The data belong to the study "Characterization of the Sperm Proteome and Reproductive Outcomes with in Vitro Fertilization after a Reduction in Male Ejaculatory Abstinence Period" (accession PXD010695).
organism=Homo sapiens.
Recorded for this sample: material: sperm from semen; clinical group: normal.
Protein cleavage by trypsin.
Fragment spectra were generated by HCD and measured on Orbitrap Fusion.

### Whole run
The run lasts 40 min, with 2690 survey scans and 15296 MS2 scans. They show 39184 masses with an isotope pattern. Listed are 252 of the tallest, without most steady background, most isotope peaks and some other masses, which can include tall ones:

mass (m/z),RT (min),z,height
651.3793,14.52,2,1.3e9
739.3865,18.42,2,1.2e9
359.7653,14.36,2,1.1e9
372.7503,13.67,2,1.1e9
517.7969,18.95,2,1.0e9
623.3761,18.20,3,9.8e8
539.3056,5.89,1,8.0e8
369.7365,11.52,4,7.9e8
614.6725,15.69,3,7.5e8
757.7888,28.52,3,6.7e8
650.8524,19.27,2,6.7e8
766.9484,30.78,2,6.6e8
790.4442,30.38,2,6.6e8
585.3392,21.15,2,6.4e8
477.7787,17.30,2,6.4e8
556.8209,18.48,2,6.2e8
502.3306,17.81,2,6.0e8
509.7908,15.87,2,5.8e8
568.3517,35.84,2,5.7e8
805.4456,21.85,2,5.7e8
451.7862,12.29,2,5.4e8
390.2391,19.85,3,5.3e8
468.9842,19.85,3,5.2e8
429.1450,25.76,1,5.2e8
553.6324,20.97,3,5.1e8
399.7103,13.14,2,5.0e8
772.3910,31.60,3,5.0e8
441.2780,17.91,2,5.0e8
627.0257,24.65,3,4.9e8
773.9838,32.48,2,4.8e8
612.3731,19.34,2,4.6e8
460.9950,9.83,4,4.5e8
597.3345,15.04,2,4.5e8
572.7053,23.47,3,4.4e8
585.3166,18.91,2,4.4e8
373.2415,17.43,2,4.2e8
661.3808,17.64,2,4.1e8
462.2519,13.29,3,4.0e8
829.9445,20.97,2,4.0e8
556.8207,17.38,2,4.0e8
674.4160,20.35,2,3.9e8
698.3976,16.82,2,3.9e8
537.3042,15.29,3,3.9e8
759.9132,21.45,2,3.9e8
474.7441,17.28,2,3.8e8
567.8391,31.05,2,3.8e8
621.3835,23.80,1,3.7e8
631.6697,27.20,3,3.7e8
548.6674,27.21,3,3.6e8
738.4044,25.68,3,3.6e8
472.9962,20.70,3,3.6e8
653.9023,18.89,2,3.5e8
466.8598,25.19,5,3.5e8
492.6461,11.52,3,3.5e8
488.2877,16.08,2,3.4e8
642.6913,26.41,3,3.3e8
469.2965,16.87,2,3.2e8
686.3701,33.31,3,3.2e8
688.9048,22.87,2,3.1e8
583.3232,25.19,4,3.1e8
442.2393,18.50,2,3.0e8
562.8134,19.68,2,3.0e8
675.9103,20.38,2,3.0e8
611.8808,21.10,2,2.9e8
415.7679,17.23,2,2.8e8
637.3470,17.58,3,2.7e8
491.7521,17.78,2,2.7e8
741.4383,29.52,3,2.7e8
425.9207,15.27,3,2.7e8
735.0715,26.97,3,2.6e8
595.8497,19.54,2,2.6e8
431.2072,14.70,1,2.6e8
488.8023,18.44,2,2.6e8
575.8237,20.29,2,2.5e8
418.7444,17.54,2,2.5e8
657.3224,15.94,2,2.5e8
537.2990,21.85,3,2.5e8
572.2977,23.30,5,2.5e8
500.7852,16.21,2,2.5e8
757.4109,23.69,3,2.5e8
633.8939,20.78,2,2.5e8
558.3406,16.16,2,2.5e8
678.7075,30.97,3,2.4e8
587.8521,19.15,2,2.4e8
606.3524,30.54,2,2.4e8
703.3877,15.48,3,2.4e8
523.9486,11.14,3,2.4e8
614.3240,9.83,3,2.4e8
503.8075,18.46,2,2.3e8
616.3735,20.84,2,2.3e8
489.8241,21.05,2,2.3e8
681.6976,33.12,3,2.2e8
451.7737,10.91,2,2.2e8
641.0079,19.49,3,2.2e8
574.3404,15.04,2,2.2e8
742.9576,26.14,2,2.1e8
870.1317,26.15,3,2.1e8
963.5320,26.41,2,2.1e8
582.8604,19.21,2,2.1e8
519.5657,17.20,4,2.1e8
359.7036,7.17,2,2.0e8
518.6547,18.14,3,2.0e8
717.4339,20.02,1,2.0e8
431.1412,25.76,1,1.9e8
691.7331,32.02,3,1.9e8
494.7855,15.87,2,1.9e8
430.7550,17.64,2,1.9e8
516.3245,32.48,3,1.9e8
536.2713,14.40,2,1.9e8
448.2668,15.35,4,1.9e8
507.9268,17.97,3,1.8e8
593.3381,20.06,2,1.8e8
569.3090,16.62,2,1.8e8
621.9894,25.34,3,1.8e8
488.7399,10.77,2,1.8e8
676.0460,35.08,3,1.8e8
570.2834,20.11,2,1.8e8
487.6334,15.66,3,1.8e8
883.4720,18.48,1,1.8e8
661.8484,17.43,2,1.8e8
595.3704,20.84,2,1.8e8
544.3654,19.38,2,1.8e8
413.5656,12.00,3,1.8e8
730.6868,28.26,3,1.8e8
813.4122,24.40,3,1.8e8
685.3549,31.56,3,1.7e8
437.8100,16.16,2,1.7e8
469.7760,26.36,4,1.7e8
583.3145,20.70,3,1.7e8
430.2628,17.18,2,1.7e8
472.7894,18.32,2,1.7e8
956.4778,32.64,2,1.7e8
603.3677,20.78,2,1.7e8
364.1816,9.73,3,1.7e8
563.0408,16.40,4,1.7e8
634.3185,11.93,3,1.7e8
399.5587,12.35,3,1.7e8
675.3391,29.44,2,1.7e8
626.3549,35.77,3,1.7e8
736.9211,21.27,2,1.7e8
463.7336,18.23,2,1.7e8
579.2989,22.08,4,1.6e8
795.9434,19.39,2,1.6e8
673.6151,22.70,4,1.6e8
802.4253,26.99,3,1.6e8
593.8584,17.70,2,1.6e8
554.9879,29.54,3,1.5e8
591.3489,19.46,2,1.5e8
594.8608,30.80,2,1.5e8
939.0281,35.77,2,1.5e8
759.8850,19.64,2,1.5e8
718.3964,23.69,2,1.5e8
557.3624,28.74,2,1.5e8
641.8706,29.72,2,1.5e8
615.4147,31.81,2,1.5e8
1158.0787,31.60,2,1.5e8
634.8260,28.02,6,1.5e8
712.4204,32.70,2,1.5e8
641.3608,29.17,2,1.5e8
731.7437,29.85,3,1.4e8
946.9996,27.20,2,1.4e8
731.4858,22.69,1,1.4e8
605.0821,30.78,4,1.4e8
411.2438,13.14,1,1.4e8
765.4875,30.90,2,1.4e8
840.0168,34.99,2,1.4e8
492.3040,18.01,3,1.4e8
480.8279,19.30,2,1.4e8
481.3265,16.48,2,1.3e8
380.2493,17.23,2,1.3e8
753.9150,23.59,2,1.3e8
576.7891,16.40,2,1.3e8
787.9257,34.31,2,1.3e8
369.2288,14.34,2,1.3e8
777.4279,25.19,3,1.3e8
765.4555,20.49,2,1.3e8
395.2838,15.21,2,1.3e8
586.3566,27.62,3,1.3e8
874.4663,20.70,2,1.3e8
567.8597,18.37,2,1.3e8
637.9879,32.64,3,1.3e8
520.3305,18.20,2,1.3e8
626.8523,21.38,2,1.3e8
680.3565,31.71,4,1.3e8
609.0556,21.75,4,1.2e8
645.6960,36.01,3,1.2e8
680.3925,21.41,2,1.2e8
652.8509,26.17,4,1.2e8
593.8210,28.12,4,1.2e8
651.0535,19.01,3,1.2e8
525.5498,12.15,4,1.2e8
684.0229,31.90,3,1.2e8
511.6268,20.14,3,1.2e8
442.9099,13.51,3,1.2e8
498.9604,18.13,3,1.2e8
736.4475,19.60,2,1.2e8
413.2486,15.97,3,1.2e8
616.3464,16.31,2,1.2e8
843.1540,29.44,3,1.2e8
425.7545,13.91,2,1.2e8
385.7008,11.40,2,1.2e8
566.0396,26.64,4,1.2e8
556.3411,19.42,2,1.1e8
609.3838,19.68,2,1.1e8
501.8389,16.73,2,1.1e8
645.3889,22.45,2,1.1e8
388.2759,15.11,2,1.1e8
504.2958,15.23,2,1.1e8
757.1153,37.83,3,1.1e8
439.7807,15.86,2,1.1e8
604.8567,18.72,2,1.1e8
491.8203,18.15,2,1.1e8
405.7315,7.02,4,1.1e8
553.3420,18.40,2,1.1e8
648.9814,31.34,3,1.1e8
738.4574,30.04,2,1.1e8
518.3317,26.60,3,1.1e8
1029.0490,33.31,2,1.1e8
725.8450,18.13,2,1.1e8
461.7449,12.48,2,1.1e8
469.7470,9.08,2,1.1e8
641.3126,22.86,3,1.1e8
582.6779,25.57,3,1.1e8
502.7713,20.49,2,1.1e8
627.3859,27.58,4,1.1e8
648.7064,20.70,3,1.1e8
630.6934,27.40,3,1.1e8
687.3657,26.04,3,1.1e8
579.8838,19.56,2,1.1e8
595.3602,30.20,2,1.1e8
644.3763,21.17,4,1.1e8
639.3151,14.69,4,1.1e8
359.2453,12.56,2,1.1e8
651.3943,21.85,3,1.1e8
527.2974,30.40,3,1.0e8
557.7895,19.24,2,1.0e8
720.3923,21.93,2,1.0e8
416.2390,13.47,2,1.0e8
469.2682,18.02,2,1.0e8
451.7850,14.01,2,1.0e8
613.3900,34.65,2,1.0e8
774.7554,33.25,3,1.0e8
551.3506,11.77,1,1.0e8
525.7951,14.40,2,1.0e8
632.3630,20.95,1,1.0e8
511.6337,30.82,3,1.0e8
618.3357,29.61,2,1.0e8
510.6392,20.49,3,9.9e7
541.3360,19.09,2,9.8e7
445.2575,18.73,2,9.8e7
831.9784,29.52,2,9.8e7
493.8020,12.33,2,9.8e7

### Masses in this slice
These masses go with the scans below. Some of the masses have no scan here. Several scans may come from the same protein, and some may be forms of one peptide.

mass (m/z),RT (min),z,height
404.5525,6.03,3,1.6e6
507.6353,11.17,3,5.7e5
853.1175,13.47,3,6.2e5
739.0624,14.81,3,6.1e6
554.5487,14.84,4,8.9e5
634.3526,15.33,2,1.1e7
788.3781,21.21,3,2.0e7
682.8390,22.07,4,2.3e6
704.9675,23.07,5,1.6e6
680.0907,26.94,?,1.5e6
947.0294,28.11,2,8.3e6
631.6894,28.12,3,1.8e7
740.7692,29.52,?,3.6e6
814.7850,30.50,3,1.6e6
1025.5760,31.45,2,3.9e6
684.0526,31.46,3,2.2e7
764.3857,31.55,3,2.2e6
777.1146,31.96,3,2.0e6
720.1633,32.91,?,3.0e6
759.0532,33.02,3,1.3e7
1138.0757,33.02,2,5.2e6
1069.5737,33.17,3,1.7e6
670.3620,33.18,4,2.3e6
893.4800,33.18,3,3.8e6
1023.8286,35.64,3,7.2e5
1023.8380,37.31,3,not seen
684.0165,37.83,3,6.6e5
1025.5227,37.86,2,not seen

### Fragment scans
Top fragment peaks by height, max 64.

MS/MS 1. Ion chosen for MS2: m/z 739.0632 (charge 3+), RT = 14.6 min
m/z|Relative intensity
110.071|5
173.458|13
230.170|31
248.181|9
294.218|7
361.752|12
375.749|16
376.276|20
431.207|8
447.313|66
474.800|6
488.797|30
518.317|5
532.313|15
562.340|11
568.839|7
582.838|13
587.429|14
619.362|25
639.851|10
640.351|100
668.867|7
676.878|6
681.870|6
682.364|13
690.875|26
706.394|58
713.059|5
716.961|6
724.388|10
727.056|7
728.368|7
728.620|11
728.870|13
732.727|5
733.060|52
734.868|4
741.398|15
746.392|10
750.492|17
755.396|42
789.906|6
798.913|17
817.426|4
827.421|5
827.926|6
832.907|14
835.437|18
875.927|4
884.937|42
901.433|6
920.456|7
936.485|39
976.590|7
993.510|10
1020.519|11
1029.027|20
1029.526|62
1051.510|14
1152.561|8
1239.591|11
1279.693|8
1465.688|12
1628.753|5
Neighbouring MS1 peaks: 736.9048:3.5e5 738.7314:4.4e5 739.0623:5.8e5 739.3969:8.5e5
Matches:
#1 [+229.1629]-K[+229.1629]YPESTDTESGDAK[+229.1629] (0.99)
Fragment matches: 230.170 whole tag; 294.218 b1++; 375.749 b2++; 376.276 y1+; 447.313 y2+; 488.797 b4++; 532.313 b5++; 562.340 y3+; 582.838 b6++; 587.429 b1+; 619.362 y4+; 640.351 b7++; 681.870 b8-H2O++; 682.364 b8-NH3++; 690.875 b8++; 706.394 y5+; 733.060 parent-H2O+++; 746.392 b9-H2O++; 750.492 b2+; 755.396 b9++; 789.906 b10-H2O++; 798.913 b10++; 817.426 y6-H2O+; 827.421 b11++; 827.926 b11++ isotope; 835.437 y6+; 875.927 b12-H2O++; 884.937 b12++; 920.456 b13++; 936.485 y7+; 976.590 b4+; 1051.510 y8+; 1152.561 y9+; 1239.591 y10+; 1279.693 b7+; 1465.688 y12+; 1628.753 y13+

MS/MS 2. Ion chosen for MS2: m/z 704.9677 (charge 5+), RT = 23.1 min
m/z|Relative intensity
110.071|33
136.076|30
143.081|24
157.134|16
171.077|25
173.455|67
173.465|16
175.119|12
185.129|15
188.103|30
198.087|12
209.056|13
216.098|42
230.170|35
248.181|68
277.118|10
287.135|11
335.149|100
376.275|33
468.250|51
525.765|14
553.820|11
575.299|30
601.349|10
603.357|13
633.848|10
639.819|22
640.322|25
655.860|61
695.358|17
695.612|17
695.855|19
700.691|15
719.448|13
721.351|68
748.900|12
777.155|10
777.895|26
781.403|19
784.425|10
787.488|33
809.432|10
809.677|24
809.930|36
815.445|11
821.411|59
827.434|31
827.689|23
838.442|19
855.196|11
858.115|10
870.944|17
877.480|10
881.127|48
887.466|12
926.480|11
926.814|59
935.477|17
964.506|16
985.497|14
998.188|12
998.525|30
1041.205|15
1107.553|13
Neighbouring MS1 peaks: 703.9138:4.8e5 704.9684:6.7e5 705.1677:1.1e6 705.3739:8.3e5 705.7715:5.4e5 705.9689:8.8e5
Matches:
#1 [+229.1629]-NTALETLHQNSITQVSIYEVDK[+229.1629]QDC[+57.0215]R (0.90)
Fragment matches: 110.071 H immonium; 136.076 Y immonium; 175.119 y1+; 230.170 whole tag; 335.149 y2+; 468.250 y5++; 525.765 y6++; 575.299 y7++; 601.349 internal-DK[+229.1629]Q; 639.819 y8++; 640.322 y8++ isotope; 721.351 y9++; 777.895 y10++; 821.411 y11++; 870.944 y12++; 985.497 y14++

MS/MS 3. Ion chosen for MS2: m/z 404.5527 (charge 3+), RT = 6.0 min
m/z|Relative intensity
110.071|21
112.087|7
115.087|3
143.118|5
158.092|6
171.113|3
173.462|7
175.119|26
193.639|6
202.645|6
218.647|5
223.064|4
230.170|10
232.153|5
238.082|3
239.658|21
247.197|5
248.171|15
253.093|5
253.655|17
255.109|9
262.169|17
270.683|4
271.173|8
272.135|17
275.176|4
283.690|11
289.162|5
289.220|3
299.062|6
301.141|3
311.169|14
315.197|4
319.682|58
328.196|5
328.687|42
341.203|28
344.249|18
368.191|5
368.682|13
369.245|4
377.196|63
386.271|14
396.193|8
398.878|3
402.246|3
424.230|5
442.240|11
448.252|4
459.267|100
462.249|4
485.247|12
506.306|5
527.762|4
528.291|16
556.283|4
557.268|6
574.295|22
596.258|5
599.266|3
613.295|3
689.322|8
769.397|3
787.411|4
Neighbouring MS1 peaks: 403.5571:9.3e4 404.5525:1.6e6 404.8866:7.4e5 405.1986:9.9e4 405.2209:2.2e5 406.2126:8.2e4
Matches:
#1 [+229.1629]-RHEEQQR (0.65)
#2 another sequence or form (0.35)
Fragment matches: 110.071 H immonium; 112.087 R-NH3 immonium; 158.092 y1-NH3+; 175.119 y1+; 193.639 b1++; 230.170 whole tag; 253.655 b2-NH3++; 262.169 b2++; 386.271 b1+; 398.878 parent-NH3+++; 506.306 b2-NH3+; 689.322 y5+

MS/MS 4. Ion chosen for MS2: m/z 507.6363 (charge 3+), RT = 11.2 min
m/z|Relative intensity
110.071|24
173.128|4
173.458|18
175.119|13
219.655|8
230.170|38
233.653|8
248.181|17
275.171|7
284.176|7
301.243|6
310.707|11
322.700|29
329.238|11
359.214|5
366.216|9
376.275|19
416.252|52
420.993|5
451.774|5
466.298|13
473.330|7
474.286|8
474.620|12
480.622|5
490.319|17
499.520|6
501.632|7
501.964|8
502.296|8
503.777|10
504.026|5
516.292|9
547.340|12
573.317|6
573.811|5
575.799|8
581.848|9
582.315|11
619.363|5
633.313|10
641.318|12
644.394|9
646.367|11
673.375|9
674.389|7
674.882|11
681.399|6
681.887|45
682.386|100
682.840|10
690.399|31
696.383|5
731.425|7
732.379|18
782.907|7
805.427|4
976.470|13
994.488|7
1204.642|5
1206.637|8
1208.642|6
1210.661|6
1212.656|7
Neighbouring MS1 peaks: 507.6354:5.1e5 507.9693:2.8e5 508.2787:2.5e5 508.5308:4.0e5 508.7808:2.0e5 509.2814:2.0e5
Matches:
#1 [+229.1629]-EK[+229.1629]DAENK[+229.1629] (0.99)
Fragment matches: 230.170 whole tag; 359.214 b1+; 376.275 y1+; 416.252 b3++; 451.774 b4++; 490.319 y2+; 501.632 parent-H2O+++; 501.964 parent-NH3+++; 502.296 parent-NH3+++ isotope; 516.292 b5++; 573.317 b6++; 581.848 y6++; 619.363 y3+; 673.375 y4-NH3+; 690.399 y4+; 805.427 y5+

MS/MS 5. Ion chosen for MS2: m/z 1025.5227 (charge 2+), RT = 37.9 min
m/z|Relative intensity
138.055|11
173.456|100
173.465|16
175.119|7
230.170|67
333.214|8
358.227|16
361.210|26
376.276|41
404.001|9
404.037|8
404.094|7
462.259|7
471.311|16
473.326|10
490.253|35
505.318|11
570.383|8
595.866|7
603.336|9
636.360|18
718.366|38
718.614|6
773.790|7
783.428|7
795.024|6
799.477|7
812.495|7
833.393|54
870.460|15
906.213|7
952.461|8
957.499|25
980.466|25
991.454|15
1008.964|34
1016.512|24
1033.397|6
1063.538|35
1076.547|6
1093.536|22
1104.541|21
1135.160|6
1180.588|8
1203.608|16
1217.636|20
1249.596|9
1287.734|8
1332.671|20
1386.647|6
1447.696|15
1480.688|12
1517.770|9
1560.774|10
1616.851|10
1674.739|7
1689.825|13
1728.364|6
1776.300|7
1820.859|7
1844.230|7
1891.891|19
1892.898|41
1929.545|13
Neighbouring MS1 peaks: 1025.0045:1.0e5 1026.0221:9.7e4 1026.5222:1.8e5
Matches:
#1 [+229.1629]-MEIDDFLSSFMEK[+229.1629] (0.90)
Fragment matches: 230.170 whole tag; 333.214 a1+; 361.210 b1+; 376.276 y1+; 462.259 a2+; 490.253 b2+; 505.318 y2+; 603.336 b3+; 636.360 y3+; 718.366 b4+; 783.428 y4+; 833.393 b5+; 870.460 y5+; 952.461 a6+; 957.499 y6+; 980.466 b6+; 1016.512 parent-H2O++; 1093.536 b7+; 1180.588 b8+; 1217.636 y8+; 1249.596 b9-H2O+; 1332.671 y9+; 1447.696 y10+; 1560.774 y11+; 1674.739 b12+; 1689.825 y12+

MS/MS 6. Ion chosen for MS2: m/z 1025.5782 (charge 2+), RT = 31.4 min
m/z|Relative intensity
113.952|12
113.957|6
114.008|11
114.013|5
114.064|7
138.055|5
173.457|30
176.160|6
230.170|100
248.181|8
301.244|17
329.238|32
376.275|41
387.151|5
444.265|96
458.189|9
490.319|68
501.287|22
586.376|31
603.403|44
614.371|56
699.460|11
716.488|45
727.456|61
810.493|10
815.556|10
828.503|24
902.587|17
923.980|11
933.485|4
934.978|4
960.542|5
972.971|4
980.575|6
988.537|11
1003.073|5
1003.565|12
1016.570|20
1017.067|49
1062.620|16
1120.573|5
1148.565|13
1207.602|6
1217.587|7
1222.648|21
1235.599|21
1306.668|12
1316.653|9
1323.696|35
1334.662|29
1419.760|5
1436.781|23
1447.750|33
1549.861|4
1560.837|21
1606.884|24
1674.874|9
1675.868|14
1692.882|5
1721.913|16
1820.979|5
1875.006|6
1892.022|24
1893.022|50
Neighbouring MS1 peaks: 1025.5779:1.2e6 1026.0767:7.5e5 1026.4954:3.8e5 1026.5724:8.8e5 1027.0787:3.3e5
Matches:
#1 [+229.1629]-VDGLLTC[+57.0215]C[+57.0215]SVLINK[+229.1629] (0.99)
Fragment matches: 230.170 whole tag; 301.244 a1+; 329.238 b1+; 376.275 y1+; 444.265 b2+; 490.319 y2+; 501.287 b3+; 586.376 y3-NH3+; 603.403 y3+; 614.371 b4+; 699.460 y4-NH3+; 716.488 y4+; 727.456 b5+; 810.493 b6-H2O+; 815.556 y5+; 828.503 b6+; 902.587 y6+; 960.542 a7+; 988.537 b7+; 1016.570 parent-H2O++; 1017.067 parent-NH3++; 1062.620 y7+; 1120.573 a8+; 1148.565 b8+; 1207.602 a9+; 1217.587 b9-H2O+; 1222.648 y8+; 1235.599 b9+; 1306.668 y9-NH3+; 1316.653 b10-H2O+; 1323.696 y9+; 1334.662 b10+; 1419.760 y10-NH3+; 1436.781 y10+; 1447.750 b11+; 1549.861 y11+; 1560.837 b12+; 1606.884 y12+; 1674.874 b13+; 1675.868 b13+ isotope; 1721.913 y13+

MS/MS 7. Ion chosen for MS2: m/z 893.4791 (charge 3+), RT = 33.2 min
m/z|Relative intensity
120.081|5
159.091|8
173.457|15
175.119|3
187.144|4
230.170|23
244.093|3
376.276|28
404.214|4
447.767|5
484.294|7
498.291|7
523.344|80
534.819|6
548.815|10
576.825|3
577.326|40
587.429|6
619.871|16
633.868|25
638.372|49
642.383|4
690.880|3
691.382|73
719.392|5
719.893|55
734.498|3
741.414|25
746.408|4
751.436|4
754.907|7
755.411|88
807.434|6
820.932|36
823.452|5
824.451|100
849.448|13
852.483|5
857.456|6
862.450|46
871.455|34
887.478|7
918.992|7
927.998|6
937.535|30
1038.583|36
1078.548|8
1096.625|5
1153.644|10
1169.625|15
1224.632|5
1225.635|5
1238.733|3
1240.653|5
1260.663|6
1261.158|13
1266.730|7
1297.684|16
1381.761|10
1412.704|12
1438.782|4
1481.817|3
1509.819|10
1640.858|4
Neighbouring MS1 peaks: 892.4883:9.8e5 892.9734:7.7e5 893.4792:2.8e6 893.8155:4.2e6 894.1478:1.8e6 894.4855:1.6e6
Matches:
#1 [+229.1629]-K[+229.1629]FC[+57.0215]TTGIDGAMTIWDFK[+229.1629] (0.99)
Fragment matches: 120.081 F immonium; 159.091 W immonium; 230.170 whole tag; 244.093 internal-DGA; 376.276 y1+; 404.214 y4-NH3++; 447.767 b3++; 498.291 b4++; 523.344 y2+; 548.815 b5++; 577.326 b6++; 587.429 b1+; 633.868 b7++; 638.372 y3+; 691.382 b8++; 719.893 b9++; 734.498 b2+; 746.408 b10-H2O++; 755.411 b10++; 820.932 b11++; 824.451 y4+; 862.450 b12-H2O++; 871.455 b12++; 887.478 parent-H2O+++; 918.992 b13-H2O++; 927.998 b13++; 937.535 y5+; 1038.583 y6+; 1078.548 b15++; 1096.625 b5+; 1153.644 b6+; 1169.625 y7+; 1238.733 a7+; 1240.653 y8+; 1266.730 b7+; 1297.684 y9+; 1381.761 b8+; 1412.704 y10+; 1438.782 b9+; 1481.817 a10+; 1509.819 b10+; 1640.858 b11+

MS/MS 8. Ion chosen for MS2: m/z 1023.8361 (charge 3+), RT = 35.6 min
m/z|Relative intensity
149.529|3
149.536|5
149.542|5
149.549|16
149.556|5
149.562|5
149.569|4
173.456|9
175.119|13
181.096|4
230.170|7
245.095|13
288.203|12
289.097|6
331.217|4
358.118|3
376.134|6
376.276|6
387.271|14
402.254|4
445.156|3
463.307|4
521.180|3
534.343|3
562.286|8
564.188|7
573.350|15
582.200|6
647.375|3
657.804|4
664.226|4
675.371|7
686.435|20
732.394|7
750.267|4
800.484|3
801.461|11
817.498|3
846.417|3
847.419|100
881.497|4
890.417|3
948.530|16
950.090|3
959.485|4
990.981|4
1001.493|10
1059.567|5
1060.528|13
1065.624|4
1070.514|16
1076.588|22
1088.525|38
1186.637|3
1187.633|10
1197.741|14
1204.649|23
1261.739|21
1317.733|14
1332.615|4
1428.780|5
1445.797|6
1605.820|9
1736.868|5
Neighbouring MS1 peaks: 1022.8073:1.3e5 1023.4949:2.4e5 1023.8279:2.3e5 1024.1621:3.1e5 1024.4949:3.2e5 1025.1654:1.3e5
Matches:
#1 [+229.1629]-TAC[+57.0215]LGDPGSPM[+15.9949]MC[+57.0215]QLQQFDLWVLR selected as M+1 (0.85)
#2 another sequence or form (0.15)
Fragment matches: 175.119 y1+; 230.170 whole tag; 245.095 internal-PM[+15.9949]; 288.203 y2+; 289.097 internal-C[+57.0215]Q; 331.217 b1+; 376.134 internal-PM[+15.9949]M; 387.271 y3+; 402.254 b2+; 562.286 b3+; 573.350 y4+; 647.375 a4+; 664.226 internal-PM[+15.9949]MC[+57.0215]Q; 675.371 b4+; 686.435 y5+; 732.394 b5+; 801.461 y6+; 847.419 b6+; 948.530 y7+; 990.981 y15++; 1001.493 b8+; 1059.567 y8-NH3+; 1060.528 a9+; 1070.514 b9-H2O+; 1076.588 y8+; 1088.525 b9+; 1186.637 y9-H2O+; 1187.633 y9-H2O+ isotope; 1204.649 y9+; 1317.733 y10+; 1332.615 b11+; 1445.797 y11+; 1605.820 y12+; 1736.868 y13+

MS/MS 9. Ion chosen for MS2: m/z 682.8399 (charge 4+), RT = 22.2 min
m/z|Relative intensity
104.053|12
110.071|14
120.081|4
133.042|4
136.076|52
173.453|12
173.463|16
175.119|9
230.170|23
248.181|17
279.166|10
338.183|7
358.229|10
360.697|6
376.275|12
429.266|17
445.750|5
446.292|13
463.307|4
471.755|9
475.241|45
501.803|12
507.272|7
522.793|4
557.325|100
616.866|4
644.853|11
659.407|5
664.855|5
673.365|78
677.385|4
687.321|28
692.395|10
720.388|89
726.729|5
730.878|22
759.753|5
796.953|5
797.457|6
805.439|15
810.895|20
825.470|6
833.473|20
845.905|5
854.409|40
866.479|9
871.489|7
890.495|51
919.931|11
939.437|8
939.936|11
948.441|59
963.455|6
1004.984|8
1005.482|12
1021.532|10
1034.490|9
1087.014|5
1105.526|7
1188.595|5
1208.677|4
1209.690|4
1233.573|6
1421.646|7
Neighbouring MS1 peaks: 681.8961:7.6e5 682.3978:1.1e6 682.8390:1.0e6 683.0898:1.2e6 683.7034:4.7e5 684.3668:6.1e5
Matches:
#1 [+229.1629]-QAQYLGMSC[+57.0215]DGPFK[+229.1629]PDHYR (0.99)
Fragment matches: 104.053 M immonium; 110.071 H immonium; 120.081 F immonium; 133.042 C(cam) immonium; 136.076 Y immonium; 175.119 y1+; 230.170 whole tag; 338.183 y2+; 358.229 b1+; 429.266 b2+; 475.241 y3+; 522.793 y6++; 557.325 b3+; 644.853 y8++; 659.407 internal-GPFK[+229.1629]; 664.855 y9-NH3++; 673.365 y9++; 687.321 y5+; 692.395 a4+; 720.388 b4+; 730.878 y10++; 810.895 y11++; 833.473 b5+; 854.409 y12++; 890.495 b6+; 919.931 y13++; 939.437 y14-H2O++; 939.936 y14-NH3++; 948.441 y14++; 1004.984 y15++; 1005.482 y15++ isotope; 1021.532 b7+

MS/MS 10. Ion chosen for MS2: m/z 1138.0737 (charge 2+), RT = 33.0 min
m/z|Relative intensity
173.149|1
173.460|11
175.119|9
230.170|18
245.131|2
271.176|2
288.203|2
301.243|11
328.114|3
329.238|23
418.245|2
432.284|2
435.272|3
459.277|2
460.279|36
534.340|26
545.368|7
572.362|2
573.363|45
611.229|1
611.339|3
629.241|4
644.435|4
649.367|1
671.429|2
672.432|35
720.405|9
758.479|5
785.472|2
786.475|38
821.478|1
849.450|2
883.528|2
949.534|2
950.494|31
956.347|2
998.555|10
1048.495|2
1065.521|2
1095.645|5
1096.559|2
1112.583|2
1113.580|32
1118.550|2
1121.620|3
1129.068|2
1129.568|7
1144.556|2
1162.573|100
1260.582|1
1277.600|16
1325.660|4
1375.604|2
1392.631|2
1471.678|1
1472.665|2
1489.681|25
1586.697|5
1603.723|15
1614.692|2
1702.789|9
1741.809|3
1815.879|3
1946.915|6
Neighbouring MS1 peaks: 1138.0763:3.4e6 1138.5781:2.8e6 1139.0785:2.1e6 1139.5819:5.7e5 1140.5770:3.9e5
Matches:
#1 [+229.1629]-VMLVNPDDPDTEADVFLR (0.99)
Fragment matches: 175.119 y1+; 230.170 whole tag; 245.131 internal-ML; 271.176 y2-NH3+; 288.203 y2+; 301.243 a1+; 328.114 internal-PDD; 329.238 b1+; 418.245 y3-NH3+; 432.284 a2+; 435.272 y3+; 460.279 b2+; 534.340 y4+; 545.368 a3+; 573.363 b3+; 629.241 internal-PDTEAD; 644.435 a4+; 649.367 y5+; 672.432 b4+; 720.405 y6+; 758.479 a5+; 786.475 b5+; 849.450 y7+; 883.528 b6+; 950.494 y8+; 998.555 b7+; 1048.495 y9-NH3+; 1065.521 y9+; 1096.559 b8-NH3+; 1113.580 b8+; 1129.068 parent-H2O++; 1129.568 parent-NH3++; 1144.556 y10-H2O+; 1162.573 y10+; 1260.582 y11-NH3+; 1277.600 y11+; 1325.660 b10+; 1375.604 y12-NH3+; 1392.631 y12+; 1471.678 y13-H2O+; 1472.665 y13-NH3+; 1489.681 y13+; 1586.697 y14-NH3+; 1603.723 y14+; 1702.789 y15+; 1741.809 b14+; 1815.879 y16+; 1946.915 y17+

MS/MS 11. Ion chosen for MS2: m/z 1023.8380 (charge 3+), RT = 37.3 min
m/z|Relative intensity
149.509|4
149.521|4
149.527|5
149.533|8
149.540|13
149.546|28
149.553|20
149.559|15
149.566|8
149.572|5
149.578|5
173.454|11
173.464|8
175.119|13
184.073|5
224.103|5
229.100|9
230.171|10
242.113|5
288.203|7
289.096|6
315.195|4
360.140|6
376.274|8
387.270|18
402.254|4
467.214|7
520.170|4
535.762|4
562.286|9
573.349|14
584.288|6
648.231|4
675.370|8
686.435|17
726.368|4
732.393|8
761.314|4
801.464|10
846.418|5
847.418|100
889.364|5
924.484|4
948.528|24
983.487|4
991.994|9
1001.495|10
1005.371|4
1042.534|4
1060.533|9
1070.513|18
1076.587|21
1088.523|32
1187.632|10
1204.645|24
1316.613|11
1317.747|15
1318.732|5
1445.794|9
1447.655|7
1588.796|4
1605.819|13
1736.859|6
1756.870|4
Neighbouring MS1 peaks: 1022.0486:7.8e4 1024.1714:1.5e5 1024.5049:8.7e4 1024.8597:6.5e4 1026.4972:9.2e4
Matches:
#1 [+229.1629]-TAC[+57.0215]LGDPGSPM[+15.9949]MC[+57.0215]QLQQFDLWVLR selected as M+1 (0.45)
#2 [+229.1629]-TAC[+57.0215]LGDPGSPMM[+15.9949]C[+57.0215]QLQQFDLWVLR selected as M+1 (0.40)
#3 another sequence or form (0.15)
These differ only in where the modification sits.
Fragment matches (best match): 175.119 y1+; 224.103 internal-PGS-H2O; 230.171 whole tag; 242.113 internal-PGS; 288.203 y2+; 289.096 internal-C[+57.0215]Q; 387.270 y3+; 402.254 b2+; 562.286 b3+; 573.349 y4+; 675.370 b4+; 686.435 y5+; 732.393 b5+; 801.464 y6+; 847.418 b6+; 948.528 y7+; 983.487 b8-H2O+; 1001.495 b8+; 1060.533 a9+; 1070.513 b9-H2O+; 1076.587 y8+; 1088.523 b9+; 1187.632 y9-NH3+; 1204.645 y9+; 1445.794 y11+; 1588.796 y12-NH3+; 1605.819 y12+; 1736.859 y13+

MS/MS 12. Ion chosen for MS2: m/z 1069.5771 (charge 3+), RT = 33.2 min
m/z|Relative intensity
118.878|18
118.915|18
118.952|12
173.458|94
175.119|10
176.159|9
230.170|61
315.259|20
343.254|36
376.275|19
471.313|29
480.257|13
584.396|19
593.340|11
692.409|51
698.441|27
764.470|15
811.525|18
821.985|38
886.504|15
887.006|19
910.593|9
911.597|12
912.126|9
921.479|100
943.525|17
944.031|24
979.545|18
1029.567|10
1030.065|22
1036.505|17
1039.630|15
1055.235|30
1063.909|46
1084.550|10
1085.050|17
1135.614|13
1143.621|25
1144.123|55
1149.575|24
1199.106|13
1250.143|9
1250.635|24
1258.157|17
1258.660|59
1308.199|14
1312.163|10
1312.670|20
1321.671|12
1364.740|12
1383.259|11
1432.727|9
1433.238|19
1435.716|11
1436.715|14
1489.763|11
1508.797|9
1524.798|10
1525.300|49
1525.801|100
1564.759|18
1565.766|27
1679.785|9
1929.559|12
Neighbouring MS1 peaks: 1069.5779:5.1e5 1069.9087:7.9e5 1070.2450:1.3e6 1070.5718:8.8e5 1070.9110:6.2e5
Matches:
#1 [+229.1629]-LQLNIVEMK[+229.1629]DENATLDGGDVLFTGR (0.99)
Fragment matches: 175.119 y1+; 230.170 whole tag; 315.259 a1+; 343.254 b1+; 471.313 b2+; 480.257 y4+; 584.396 b3+; 593.340 y5+; 692.409 y6+; 698.441 b4+; 764.470 b9++; 811.525 b5+; 821.985 b10++; 886.504 b11++; 887.006 b11++ isotope; 910.593 b6+; 921.479 y9+; 943.525 b12++; 944.031 b12++ isotope; 1029.567 b14++; 1030.065 b14++ isotope; 1036.505 y10+; 1039.630 b7+; 1084.550 y18++; 1085.050 y18++ isotope; 1143.621 b16++; 1144.123 b16++ isotope; 1250.635 y12+; 1258.157 b19++; 1312.163 y22++; 1312.670 y22++ isotope; 1321.671 y13+; 1432.727 y24++; 1433.238 y24++ isotope; 1435.716 y14+; 1436.715 y14+ isotope; 1564.759 y15+; 1565.766 y15+ isotope; 1679.785 y16+

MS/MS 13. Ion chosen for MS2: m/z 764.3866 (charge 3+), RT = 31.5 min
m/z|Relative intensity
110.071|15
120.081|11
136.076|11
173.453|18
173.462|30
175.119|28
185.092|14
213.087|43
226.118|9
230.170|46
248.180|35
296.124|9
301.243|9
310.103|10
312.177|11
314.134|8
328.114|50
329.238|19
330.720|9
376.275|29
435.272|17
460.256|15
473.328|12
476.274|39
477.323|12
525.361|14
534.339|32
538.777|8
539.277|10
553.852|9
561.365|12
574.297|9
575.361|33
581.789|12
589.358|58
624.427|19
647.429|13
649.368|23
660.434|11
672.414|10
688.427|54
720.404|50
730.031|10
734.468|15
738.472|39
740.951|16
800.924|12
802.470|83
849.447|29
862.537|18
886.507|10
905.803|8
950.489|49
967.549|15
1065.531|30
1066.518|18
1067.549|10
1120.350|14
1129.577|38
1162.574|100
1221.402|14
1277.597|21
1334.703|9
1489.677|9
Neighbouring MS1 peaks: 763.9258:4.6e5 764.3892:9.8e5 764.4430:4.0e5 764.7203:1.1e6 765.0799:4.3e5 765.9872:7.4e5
Compared with scan 10, this peptide measures about 16.01 Da heavier. The peaks in common include scan 10's y5+, y6+, y7+, y8+, y9+, y10+, y11+ and y13+. Moved by the same mass: that scan's b2+ to 476.274, b3+ to 589.358, b4+ to 688.427, b5+ to 802.470, b8+ to 1129.577.
Matches:
#1 [+229.1629]-VM[+15.9949]LVNPDDPDTEADVFLR (0.99)
Fragment matches: 120.081 F immonium; 175.119 y1+; 185.092 internal-PD-CO; 213.087 internal-PD; 230.170 whole tag; 296.124 internal-PDT-H2O; 301.243 a1+; 314.134 internal-PDT; 328.114 internal-PDD; 329.238 b1+; 435.272 y3+; 476.274 b2+; 525.361 b3-CH4SO+; 534.339 y4+; 561.365 a3+; 581.789 y10++; 589.358 b3+; 624.427 b4-CH4SO+; 649.368 y5+; 660.434 a4+; 688.427 b4+; 720.404 y6+; 738.472 b5-CH4SO+; 802.470 b5+; 849.447 y7+; 950.489 y8+; 1065.531 y9+; 1129.577 b8+; 1162.574 y10+; 1277.597 y11+; 1489.677 y13+

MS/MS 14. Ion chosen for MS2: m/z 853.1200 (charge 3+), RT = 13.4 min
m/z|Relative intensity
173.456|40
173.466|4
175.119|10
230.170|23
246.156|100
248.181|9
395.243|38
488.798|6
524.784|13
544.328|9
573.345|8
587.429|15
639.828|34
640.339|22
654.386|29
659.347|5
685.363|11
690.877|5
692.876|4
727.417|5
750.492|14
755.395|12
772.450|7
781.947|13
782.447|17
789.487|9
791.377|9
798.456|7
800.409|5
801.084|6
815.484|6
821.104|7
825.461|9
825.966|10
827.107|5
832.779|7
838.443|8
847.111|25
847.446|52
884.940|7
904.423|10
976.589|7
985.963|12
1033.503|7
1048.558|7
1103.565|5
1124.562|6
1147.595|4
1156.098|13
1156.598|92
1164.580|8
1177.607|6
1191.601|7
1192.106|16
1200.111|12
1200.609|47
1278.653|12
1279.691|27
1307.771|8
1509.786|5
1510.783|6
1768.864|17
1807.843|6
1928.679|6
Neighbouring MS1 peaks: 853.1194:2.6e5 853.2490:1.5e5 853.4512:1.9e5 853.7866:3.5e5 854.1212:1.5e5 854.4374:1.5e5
Relative to scan 1, the neutral mass is about 342.17 Da heavier. Shared peaks include that scan's b1+, b2+, b4+, b4++, b7+, b8++, b9++ and b12++. Shifted by that mass: that scan's y2+ to 789.487 (y5+ here), y5+ to 1048.558 (y8+ here), y6+ to 1177.607 (y9+ here), y7+ to 1278.653 (y10+ here), y12+ to 1807.843 (y15+ here).
Matches:
#1 [+229.1629]-K[+229.1629]YPESTDTESGDAK[+229.1629]DAR (0.99)
Fragment matches: 175.119 y1+; 230.170 whole tag; 246.156 y2+; 395.243 y5++; 488.798 b4++; 524.784 y8++; 544.328 internal-DAK[+229.1629]; 587.429 b1+; 639.828 y10++; 690.877 b8++; 750.492 b2+; 755.395 b9++; 772.450 y5-NH3+; 789.487 y5+; 791.377 y13++; 847.111 parent-H2O+++; 847.446 parent-NH3+++; 884.940 b12++; 904.423 y15++; 976.589 b4+; 985.963 y16++; 1048.558 y8+; 1147.595 b15-H2O++; 1156.598 b15++; 1177.607 y9+; 1192.106 b16++; 1278.653 y10+; 1279.691 b7+; 1509.786 b9+; 1510.783 b9+ isotope; 1768.864 b12+; 1807.843 y15+

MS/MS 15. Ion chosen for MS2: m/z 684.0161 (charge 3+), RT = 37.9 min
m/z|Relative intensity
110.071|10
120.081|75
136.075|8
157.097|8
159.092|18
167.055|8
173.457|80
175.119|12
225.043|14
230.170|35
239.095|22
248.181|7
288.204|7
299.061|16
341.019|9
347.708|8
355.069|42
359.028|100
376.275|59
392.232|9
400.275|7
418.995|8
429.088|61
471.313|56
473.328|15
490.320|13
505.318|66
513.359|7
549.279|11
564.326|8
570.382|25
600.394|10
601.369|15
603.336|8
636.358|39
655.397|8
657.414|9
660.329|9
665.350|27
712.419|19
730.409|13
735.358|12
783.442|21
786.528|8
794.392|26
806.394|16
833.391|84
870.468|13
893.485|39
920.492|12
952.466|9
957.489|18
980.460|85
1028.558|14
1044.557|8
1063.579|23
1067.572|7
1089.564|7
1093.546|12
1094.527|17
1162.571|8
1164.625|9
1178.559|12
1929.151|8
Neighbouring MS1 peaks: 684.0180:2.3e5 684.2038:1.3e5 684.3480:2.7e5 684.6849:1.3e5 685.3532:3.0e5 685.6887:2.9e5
Same neutral mass as scan 5, at another charge and at about the same time. Recurring here: that scan's b3+, b5+, b6+, b7+, y1+, y2+, y3+ and y6+.
Matches:
#1 [+229.1629]-MEIDDFLSSFMEK[+229.1629] (0.99)
Fragment matches: 120.081 F immonium; 230.170 whole tag; 376.275 y1+; 505.318 y2+; 603.336 b3+; 636.358 y3+; 833.391 b5+; 952.466 a6+; 957.489 y6+; 980.460 b6+; 1093.546 b7+; 1162.571 b8-H2O+

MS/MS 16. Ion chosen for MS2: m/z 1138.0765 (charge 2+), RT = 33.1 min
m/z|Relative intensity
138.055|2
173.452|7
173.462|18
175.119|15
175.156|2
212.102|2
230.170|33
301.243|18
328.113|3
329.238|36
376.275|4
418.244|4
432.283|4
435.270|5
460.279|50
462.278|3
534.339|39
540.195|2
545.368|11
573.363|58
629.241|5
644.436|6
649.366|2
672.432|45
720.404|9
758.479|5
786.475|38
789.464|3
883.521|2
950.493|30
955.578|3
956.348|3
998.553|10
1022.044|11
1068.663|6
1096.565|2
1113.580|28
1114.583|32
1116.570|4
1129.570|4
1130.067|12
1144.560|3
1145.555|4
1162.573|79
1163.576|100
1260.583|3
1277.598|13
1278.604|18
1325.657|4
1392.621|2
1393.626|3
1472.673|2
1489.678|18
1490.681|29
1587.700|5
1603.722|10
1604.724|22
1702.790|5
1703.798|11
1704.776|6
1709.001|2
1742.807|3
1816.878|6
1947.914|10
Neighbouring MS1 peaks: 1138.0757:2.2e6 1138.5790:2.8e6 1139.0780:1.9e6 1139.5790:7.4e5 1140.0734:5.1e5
The same precursor as scan 10 and at about the same time. Shared peaks include scan 10's y6+, y8+, y10+, y11+, y12+, y13+, y14+ and y15+.
Matches:
#1 [+229.1629]-VMLVNPDDPDTEADVFLR (0.99)
Fragment matches: 175.119 y1+; 212.102 internal-NP; 230.170 whole tag; 301.243 a1+; 328.113 internal-PDD; 329.238 b1+; 418.244 y3-NH3+; 432.283 a2+; 435.270 y3+; 460.279 b2+; 534.339 y4+; 540.195 internal-PDDPD; 545.368 a3+; 573.363 b3+; 629.241 internal-PDTEAD; 644.436 a4+; 649.366 y5+; 672.432 b4+; 720.404 y6+; 758.479 a5+; 786.475 b5+; 883.521 b6+; 950.493 y8+; 998.553 b7+; 1113.580 b8+; 1114.583 b8+ isotope; 1129.570 parent-NH3++; 1144.560 y10-H2O+; 1145.555 y10-NH3+; 1162.573 y10+; 1163.576 y10+ isotope; 1260.583 y11-NH3+; 1277.598 y11+; 1278.604 y11+ isotope; 1325.657 b10+; 1392.621 y12+; 1393.626 y12+ isotope; 1489.678 y13+; 1490.681 y13+ isotope; 1603.722 y14+; 1702.790 y15+

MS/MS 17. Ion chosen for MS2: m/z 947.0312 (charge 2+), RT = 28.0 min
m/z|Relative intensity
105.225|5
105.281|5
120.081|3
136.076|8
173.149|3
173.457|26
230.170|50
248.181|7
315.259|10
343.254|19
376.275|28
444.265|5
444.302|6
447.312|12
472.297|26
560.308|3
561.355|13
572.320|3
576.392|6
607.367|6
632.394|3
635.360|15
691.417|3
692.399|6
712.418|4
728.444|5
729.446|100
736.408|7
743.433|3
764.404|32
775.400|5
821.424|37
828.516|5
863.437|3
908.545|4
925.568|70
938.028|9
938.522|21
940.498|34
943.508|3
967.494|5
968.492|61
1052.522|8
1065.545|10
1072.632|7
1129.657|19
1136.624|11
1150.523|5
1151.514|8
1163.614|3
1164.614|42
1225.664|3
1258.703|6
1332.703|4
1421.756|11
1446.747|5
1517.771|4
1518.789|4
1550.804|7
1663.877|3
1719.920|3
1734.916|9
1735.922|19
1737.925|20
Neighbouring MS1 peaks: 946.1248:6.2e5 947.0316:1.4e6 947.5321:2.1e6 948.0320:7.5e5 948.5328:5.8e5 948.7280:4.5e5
Matches:
#1 [+229.1629]-LEYEGFPVPANAK[+229.1629] (0.99)
Fragment matches: 120.081 F immonium; 136.076 Y immonium; 230.170 whole tag; 315.259 a1+; 343.254 b1+; 376.275 y1+; 444.302 a2+; 447.312 y2+; 472.297 b2+; 561.355 y3+; 607.367 a3+; 632.394 y4+; 635.360 b3+; 712.418 y5-NH3+; 729.446 y5+; 736.408 a4+; 764.404 b4+; 821.424 b5+; 828.516 y6+; 908.545 y7-NH3+; 925.568 y7+; 938.028 parent-H2O++; 938.522 parent-NH3++; 940.498 a6+; 968.492 b6+; 1065.545 b7+; 1072.632 y8+; 1129.657 y9+; 1136.624 a8+; 1164.614 b8+; 1258.703 y10+; 1332.703 b10+; 1421.756 y11+; 1446.747 b11+; 1517.771 b12+; 1550.804 y12+
Probable second peptide in the scan: [+229.1629]-GLC[+57.0215]TNSC[+57.0215]QYQDLLSNC[+57.0215]DSLK[+229.1629] (3+), giving 560.308 b3+; 576.392 y3+; 691.417 y4+; 775.400 b5+; 1052.522 y7+; 1150.523 b8+

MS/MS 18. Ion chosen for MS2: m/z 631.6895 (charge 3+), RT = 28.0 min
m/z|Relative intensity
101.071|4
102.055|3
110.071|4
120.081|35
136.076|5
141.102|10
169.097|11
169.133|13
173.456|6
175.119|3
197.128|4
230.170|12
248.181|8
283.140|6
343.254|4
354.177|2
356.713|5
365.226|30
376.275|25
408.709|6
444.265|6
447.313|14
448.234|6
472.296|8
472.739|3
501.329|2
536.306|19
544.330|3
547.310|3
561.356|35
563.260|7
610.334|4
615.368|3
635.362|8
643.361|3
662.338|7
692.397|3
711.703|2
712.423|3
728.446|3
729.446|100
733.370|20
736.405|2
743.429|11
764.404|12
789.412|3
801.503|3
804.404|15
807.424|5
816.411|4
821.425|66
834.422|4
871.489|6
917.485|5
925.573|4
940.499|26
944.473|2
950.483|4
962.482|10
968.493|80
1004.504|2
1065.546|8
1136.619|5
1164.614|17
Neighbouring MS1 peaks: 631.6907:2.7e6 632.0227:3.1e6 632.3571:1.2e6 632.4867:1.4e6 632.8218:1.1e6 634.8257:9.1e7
Same neutral mass as scan 17, in a different charge state and at about the same time. Recurring here: scan 17's b6+, b7+, b8+, y1+, y2+, y3+, y5+ and y7+.
Matches:
#1 [+229.1629]-LEYEGFPVPANAK[+229.1629] (0.99)
Fragment matches: 102.055 E immonium; 120.081 F immonium; 136.076 Y immonium; 141.102 internal-PA-CO; 169.097 internal-PA; 169.133 internal-PV-CO; 197.128 internal-PV; 230.170 whole tag; 283.140 internal-PAN; 343.254 b1+; 354.177 internal-PANA; 356.713 y5-NH3++; 365.226 y5++; 376.275 y1+; 447.313 y2+; 472.296 b2+; 544.330 y3-NH3+; 561.356 y3+; 615.368 y4-NH3+; 635.362 b3+; 712.423 y5-NH3+; 729.446 y5+; 736.405 a4+; 764.404 b4+; 821.425 b5+; 925.573 y7+; 940.499 a6+; 950.483 b6-H2O+; 968.493 b6+; 1065.546 b7+; 1136.619 a8+; 1164.614 b8+

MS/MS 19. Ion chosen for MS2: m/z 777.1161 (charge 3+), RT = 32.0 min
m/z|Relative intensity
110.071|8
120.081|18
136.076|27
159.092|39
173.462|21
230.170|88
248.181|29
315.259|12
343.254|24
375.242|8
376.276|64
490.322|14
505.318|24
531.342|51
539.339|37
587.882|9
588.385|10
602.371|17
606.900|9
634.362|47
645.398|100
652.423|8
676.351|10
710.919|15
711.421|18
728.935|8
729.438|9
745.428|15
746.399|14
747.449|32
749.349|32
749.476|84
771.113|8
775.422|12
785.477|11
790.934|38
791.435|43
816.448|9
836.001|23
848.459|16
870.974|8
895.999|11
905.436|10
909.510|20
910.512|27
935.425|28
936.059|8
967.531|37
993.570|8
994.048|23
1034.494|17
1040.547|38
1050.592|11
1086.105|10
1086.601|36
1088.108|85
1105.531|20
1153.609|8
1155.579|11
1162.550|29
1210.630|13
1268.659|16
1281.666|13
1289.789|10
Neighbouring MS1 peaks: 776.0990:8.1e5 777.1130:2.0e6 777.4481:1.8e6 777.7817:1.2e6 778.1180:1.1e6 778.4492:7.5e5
Matches:
#1 [+229.1629]-IFVK[+229.1629]DLDMC[+57.0215]PLYK[+229.1629] (0.99)
Fragment matches: 120.081 F immonium; 136.076 Y immonium; 230.170 whole tag; 315.259 a1+; 343.254 b1+; 375.242 y4++; 376.276 y1+; 490.322 b2+; 531.342 b5++; 539.339 y2+; 587.882 b6++; 588.385 b6++ isotope; 645.398 b7++; 652.423 y3+; 710.919 b8++; 711.421 b8++ isotope; 749.476 y4+; 771.113 parent-H2O+++; 790.934 b9++; 791.435 b9++ isotope; 870.974 y10++; 895.999 b11++; 909.510 y5+; 994.048 y12++; 1040.547 y6+; 1155.579 y7+; 1268.659 y8+; 1289.789 b7+

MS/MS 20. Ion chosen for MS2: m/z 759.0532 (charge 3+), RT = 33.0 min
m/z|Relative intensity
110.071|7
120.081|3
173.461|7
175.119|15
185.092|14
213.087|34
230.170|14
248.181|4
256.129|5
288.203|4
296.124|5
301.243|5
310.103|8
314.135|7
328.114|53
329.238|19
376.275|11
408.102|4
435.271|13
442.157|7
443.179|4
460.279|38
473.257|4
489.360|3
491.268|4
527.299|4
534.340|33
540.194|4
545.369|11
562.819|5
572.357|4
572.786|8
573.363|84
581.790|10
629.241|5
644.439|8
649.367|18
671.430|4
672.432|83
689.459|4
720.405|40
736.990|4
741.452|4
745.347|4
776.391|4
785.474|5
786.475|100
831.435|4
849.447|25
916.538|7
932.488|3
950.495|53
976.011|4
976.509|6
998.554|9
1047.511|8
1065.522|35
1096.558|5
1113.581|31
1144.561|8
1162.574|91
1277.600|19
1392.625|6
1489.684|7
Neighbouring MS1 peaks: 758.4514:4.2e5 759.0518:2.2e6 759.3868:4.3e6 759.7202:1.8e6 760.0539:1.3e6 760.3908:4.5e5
The same neutral mass as scan 16, in a different charge state and at about the same time. Shared peaks include that scan's y4+, y5+, y6+, y8+, y10+, y11+, y12+ and y13+.
Matches:
#1 [+229.1629]-VMLVNPDDPDTEADVFLR (0.99)
Fragment matches: 120.081 F immonium; 175.119 y1+; 185.092 internal-PD-CO; 213.087 internal-PD; 230.170 whole tag; 288.203 y2+; 296.124 internal-PDT-H2O; 301.243 a1+; 314.135 internal-PDT; 328.114 internal-PDD; 329.238 b1+; 435.271 y3+; 442.157 internal-NPDD; 443.179 internal-PDTE; 460.279 b2+; 534.340 y4+; 540.194 internal-PDDPD; 545.369 a3+; 572.786 y10-H2O++; 573.363 b3+; 581.790 y10++; 629.241 internal-PDTEAD; 644.439 a4+; 649.367 y5+; 672.432 b4+; 720.405 y6+; 745.347 y13++; 786.475 b5+; 831.435 y7-H2O+; 849.447 y7+; 932.488 y8-H2O+; 950.495 y8+; 998.554 b7+; 1047.511 y9-H2O+; 1065.522 y9+; 1096.558 b8-NH3+; 1113.581 b8+; 1144.561 y10-H2O+; 1162.574 y10+; 1277.600 y11+; 1392.625 y12+; 1489.684 y13+

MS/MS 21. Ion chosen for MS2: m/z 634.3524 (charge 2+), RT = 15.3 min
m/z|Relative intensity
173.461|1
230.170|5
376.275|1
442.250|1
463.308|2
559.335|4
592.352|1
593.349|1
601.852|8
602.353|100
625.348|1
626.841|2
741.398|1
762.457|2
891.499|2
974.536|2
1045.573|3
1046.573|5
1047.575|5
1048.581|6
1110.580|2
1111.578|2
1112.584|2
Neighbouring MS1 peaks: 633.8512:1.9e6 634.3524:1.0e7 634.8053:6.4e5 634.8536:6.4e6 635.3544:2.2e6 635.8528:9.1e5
Matches:
#1 [+229.1629]-M[+15.9949]EGLESK[+229.1629] (0.90)
Fragment matches: 230.170 whole tag; 376.275 y1+; 442.250 b2-CH4SO+; 463.308 y2+; 592.352 y3+; 602.353 parent-CH4SO++; 625.348 parent-H2O++; 741.398 b5-CH4SO+; 762.457 y5+; 891.499 y6+

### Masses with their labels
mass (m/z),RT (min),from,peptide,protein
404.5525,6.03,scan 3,[+229.1629]-RHEEQQR (uncertain),"STK3, if the peptide is right"
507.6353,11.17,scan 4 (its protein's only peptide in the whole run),[+229.1629]-EK[+229.1629]DAENK[+229.1629],CT47A1 (or a close relative) (rests on one peptide)
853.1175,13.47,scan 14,[+229.1629]-K[+229.1629]YPESTDTESGDAK[+229.1629]DAR,CYLC1
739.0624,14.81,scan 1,[+229.1629]-K[+229.1629]YPESTDTESGDAK[+229.1629],CYLC1
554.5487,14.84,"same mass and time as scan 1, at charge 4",[+229.1629]-K[+229.1629]YPESTDTESGDAK[+229.1629],CYLC1
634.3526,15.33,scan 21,[+229.1629]-M[+15.9949]EGLESK[+229.1629],CYLC1
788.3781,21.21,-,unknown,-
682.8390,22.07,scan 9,[+229.1629]-QAQYLGMSC[+57.0215]DGPFK[+229.1629]PDHYR,AHCY
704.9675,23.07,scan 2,[+229.1629]-NTALETLHQNSITQVSIYEVDK[+229.1629]QDC[+57.0215]R,ARPC1A
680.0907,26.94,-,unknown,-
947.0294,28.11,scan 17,[+229.1629]-LEYEGFPVPANAK[+229.1629],CFAP161
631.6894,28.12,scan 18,[+229.1629]-LEYEGFPVPANAK[+229.1629],CFAP161
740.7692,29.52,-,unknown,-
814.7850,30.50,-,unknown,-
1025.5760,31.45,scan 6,[+229.1629]-VDGLLTC[+57.0215]C[+57.0215]SVLINK[+229.1629],DDAH1
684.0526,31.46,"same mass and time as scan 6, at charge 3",[+229.1629]-VDGLLTC[+57.0215]C[+57.0215]SVLINK[+229.1629],DDAH1
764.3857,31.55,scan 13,[+229.1629]-VM[+15.9949]LVNPDDPDTEADVFLR,CFAP161
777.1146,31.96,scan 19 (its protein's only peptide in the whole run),[+229.1629]-IFVK[+229.1629]DLDMC[+57.0215]PLYK[+229.1629],PRSS54 (rests on one peptide)
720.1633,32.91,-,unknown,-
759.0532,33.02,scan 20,[+229.1629]-VMLVNPDDPDTEADVFLR,CFAP161
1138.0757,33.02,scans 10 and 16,[+229.1629]-VMLVNPDDPDTEADVFLR,CFAP161
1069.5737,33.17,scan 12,[+229.1629]-LQLNIVEMK[+229.1629]DENATLDGGDVLFTGR,DDAH1
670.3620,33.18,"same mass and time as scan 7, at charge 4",[+229.1629]-K[+229.1629]FC[+57.0215]TTGIDGAMTIWDFK[+229.1629],ARPC1A
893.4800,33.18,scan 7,[+229.1629]-K[+229.1629]FC[+57.0215]TTGIDGAMTIWDFK[+229.1629],ARPC1A
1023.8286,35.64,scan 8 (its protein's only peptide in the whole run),[+229.1629]-TAC[+57.0215]LGDPGSPM[+15.9949]MC[+57.0215]QLQQFDLWVLR selected as M+1,PRSS54 (rests on one peptide)
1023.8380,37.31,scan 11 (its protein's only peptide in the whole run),[+229.1629]-TAC[+57.0215]LGDPGSPM[+15.9949]MC[+57.0215]QLQQFDLWVLR selected as M+1 (site uncertain),PRSS54 (rests on one peptide)
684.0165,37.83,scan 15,[+229.1629]-MEIDDFLSSFMEK[+229.1629],VPS37A
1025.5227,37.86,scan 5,[+229.1629]-MEIDDFLSSFMEK[+229.1629],VPS37A

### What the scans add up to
- Scans 1, 14 and 21: 3 peptides of Cylicin-1 (CYLC1, P35663). These scans cover residues 365-381 and 570-576 of its 651 residues.
- Scans 2 and 7: 2 peptides of Actin-related protein 2/3 complex subunit 1A (ARPC1A, Q92747). These scans cover residues 316-358 of its 370 residues.
- Scans 6 and 12: 2 peptides of N(G),N(G)-dimethylarginine dimethylaminohydrolase 1 (DDAH1, O94760). These scans cover residues 112-136 and 268-281 of its 285 residues.
- Scans 8, 11 and 19: 2 peptides of Inactive serine protease 54 (PRSS54, Q6PEW0). These scans cover residues 187-199 and 215-238 of its 395 residues.
- Scans 10, 13, 16, 17, 18 and 20: 2 peptides of Cilia- and flagella-associated protein 161 (CFAP161, Q6P656). These scans cover residues 70-87 and 204-216 of its 301 residues.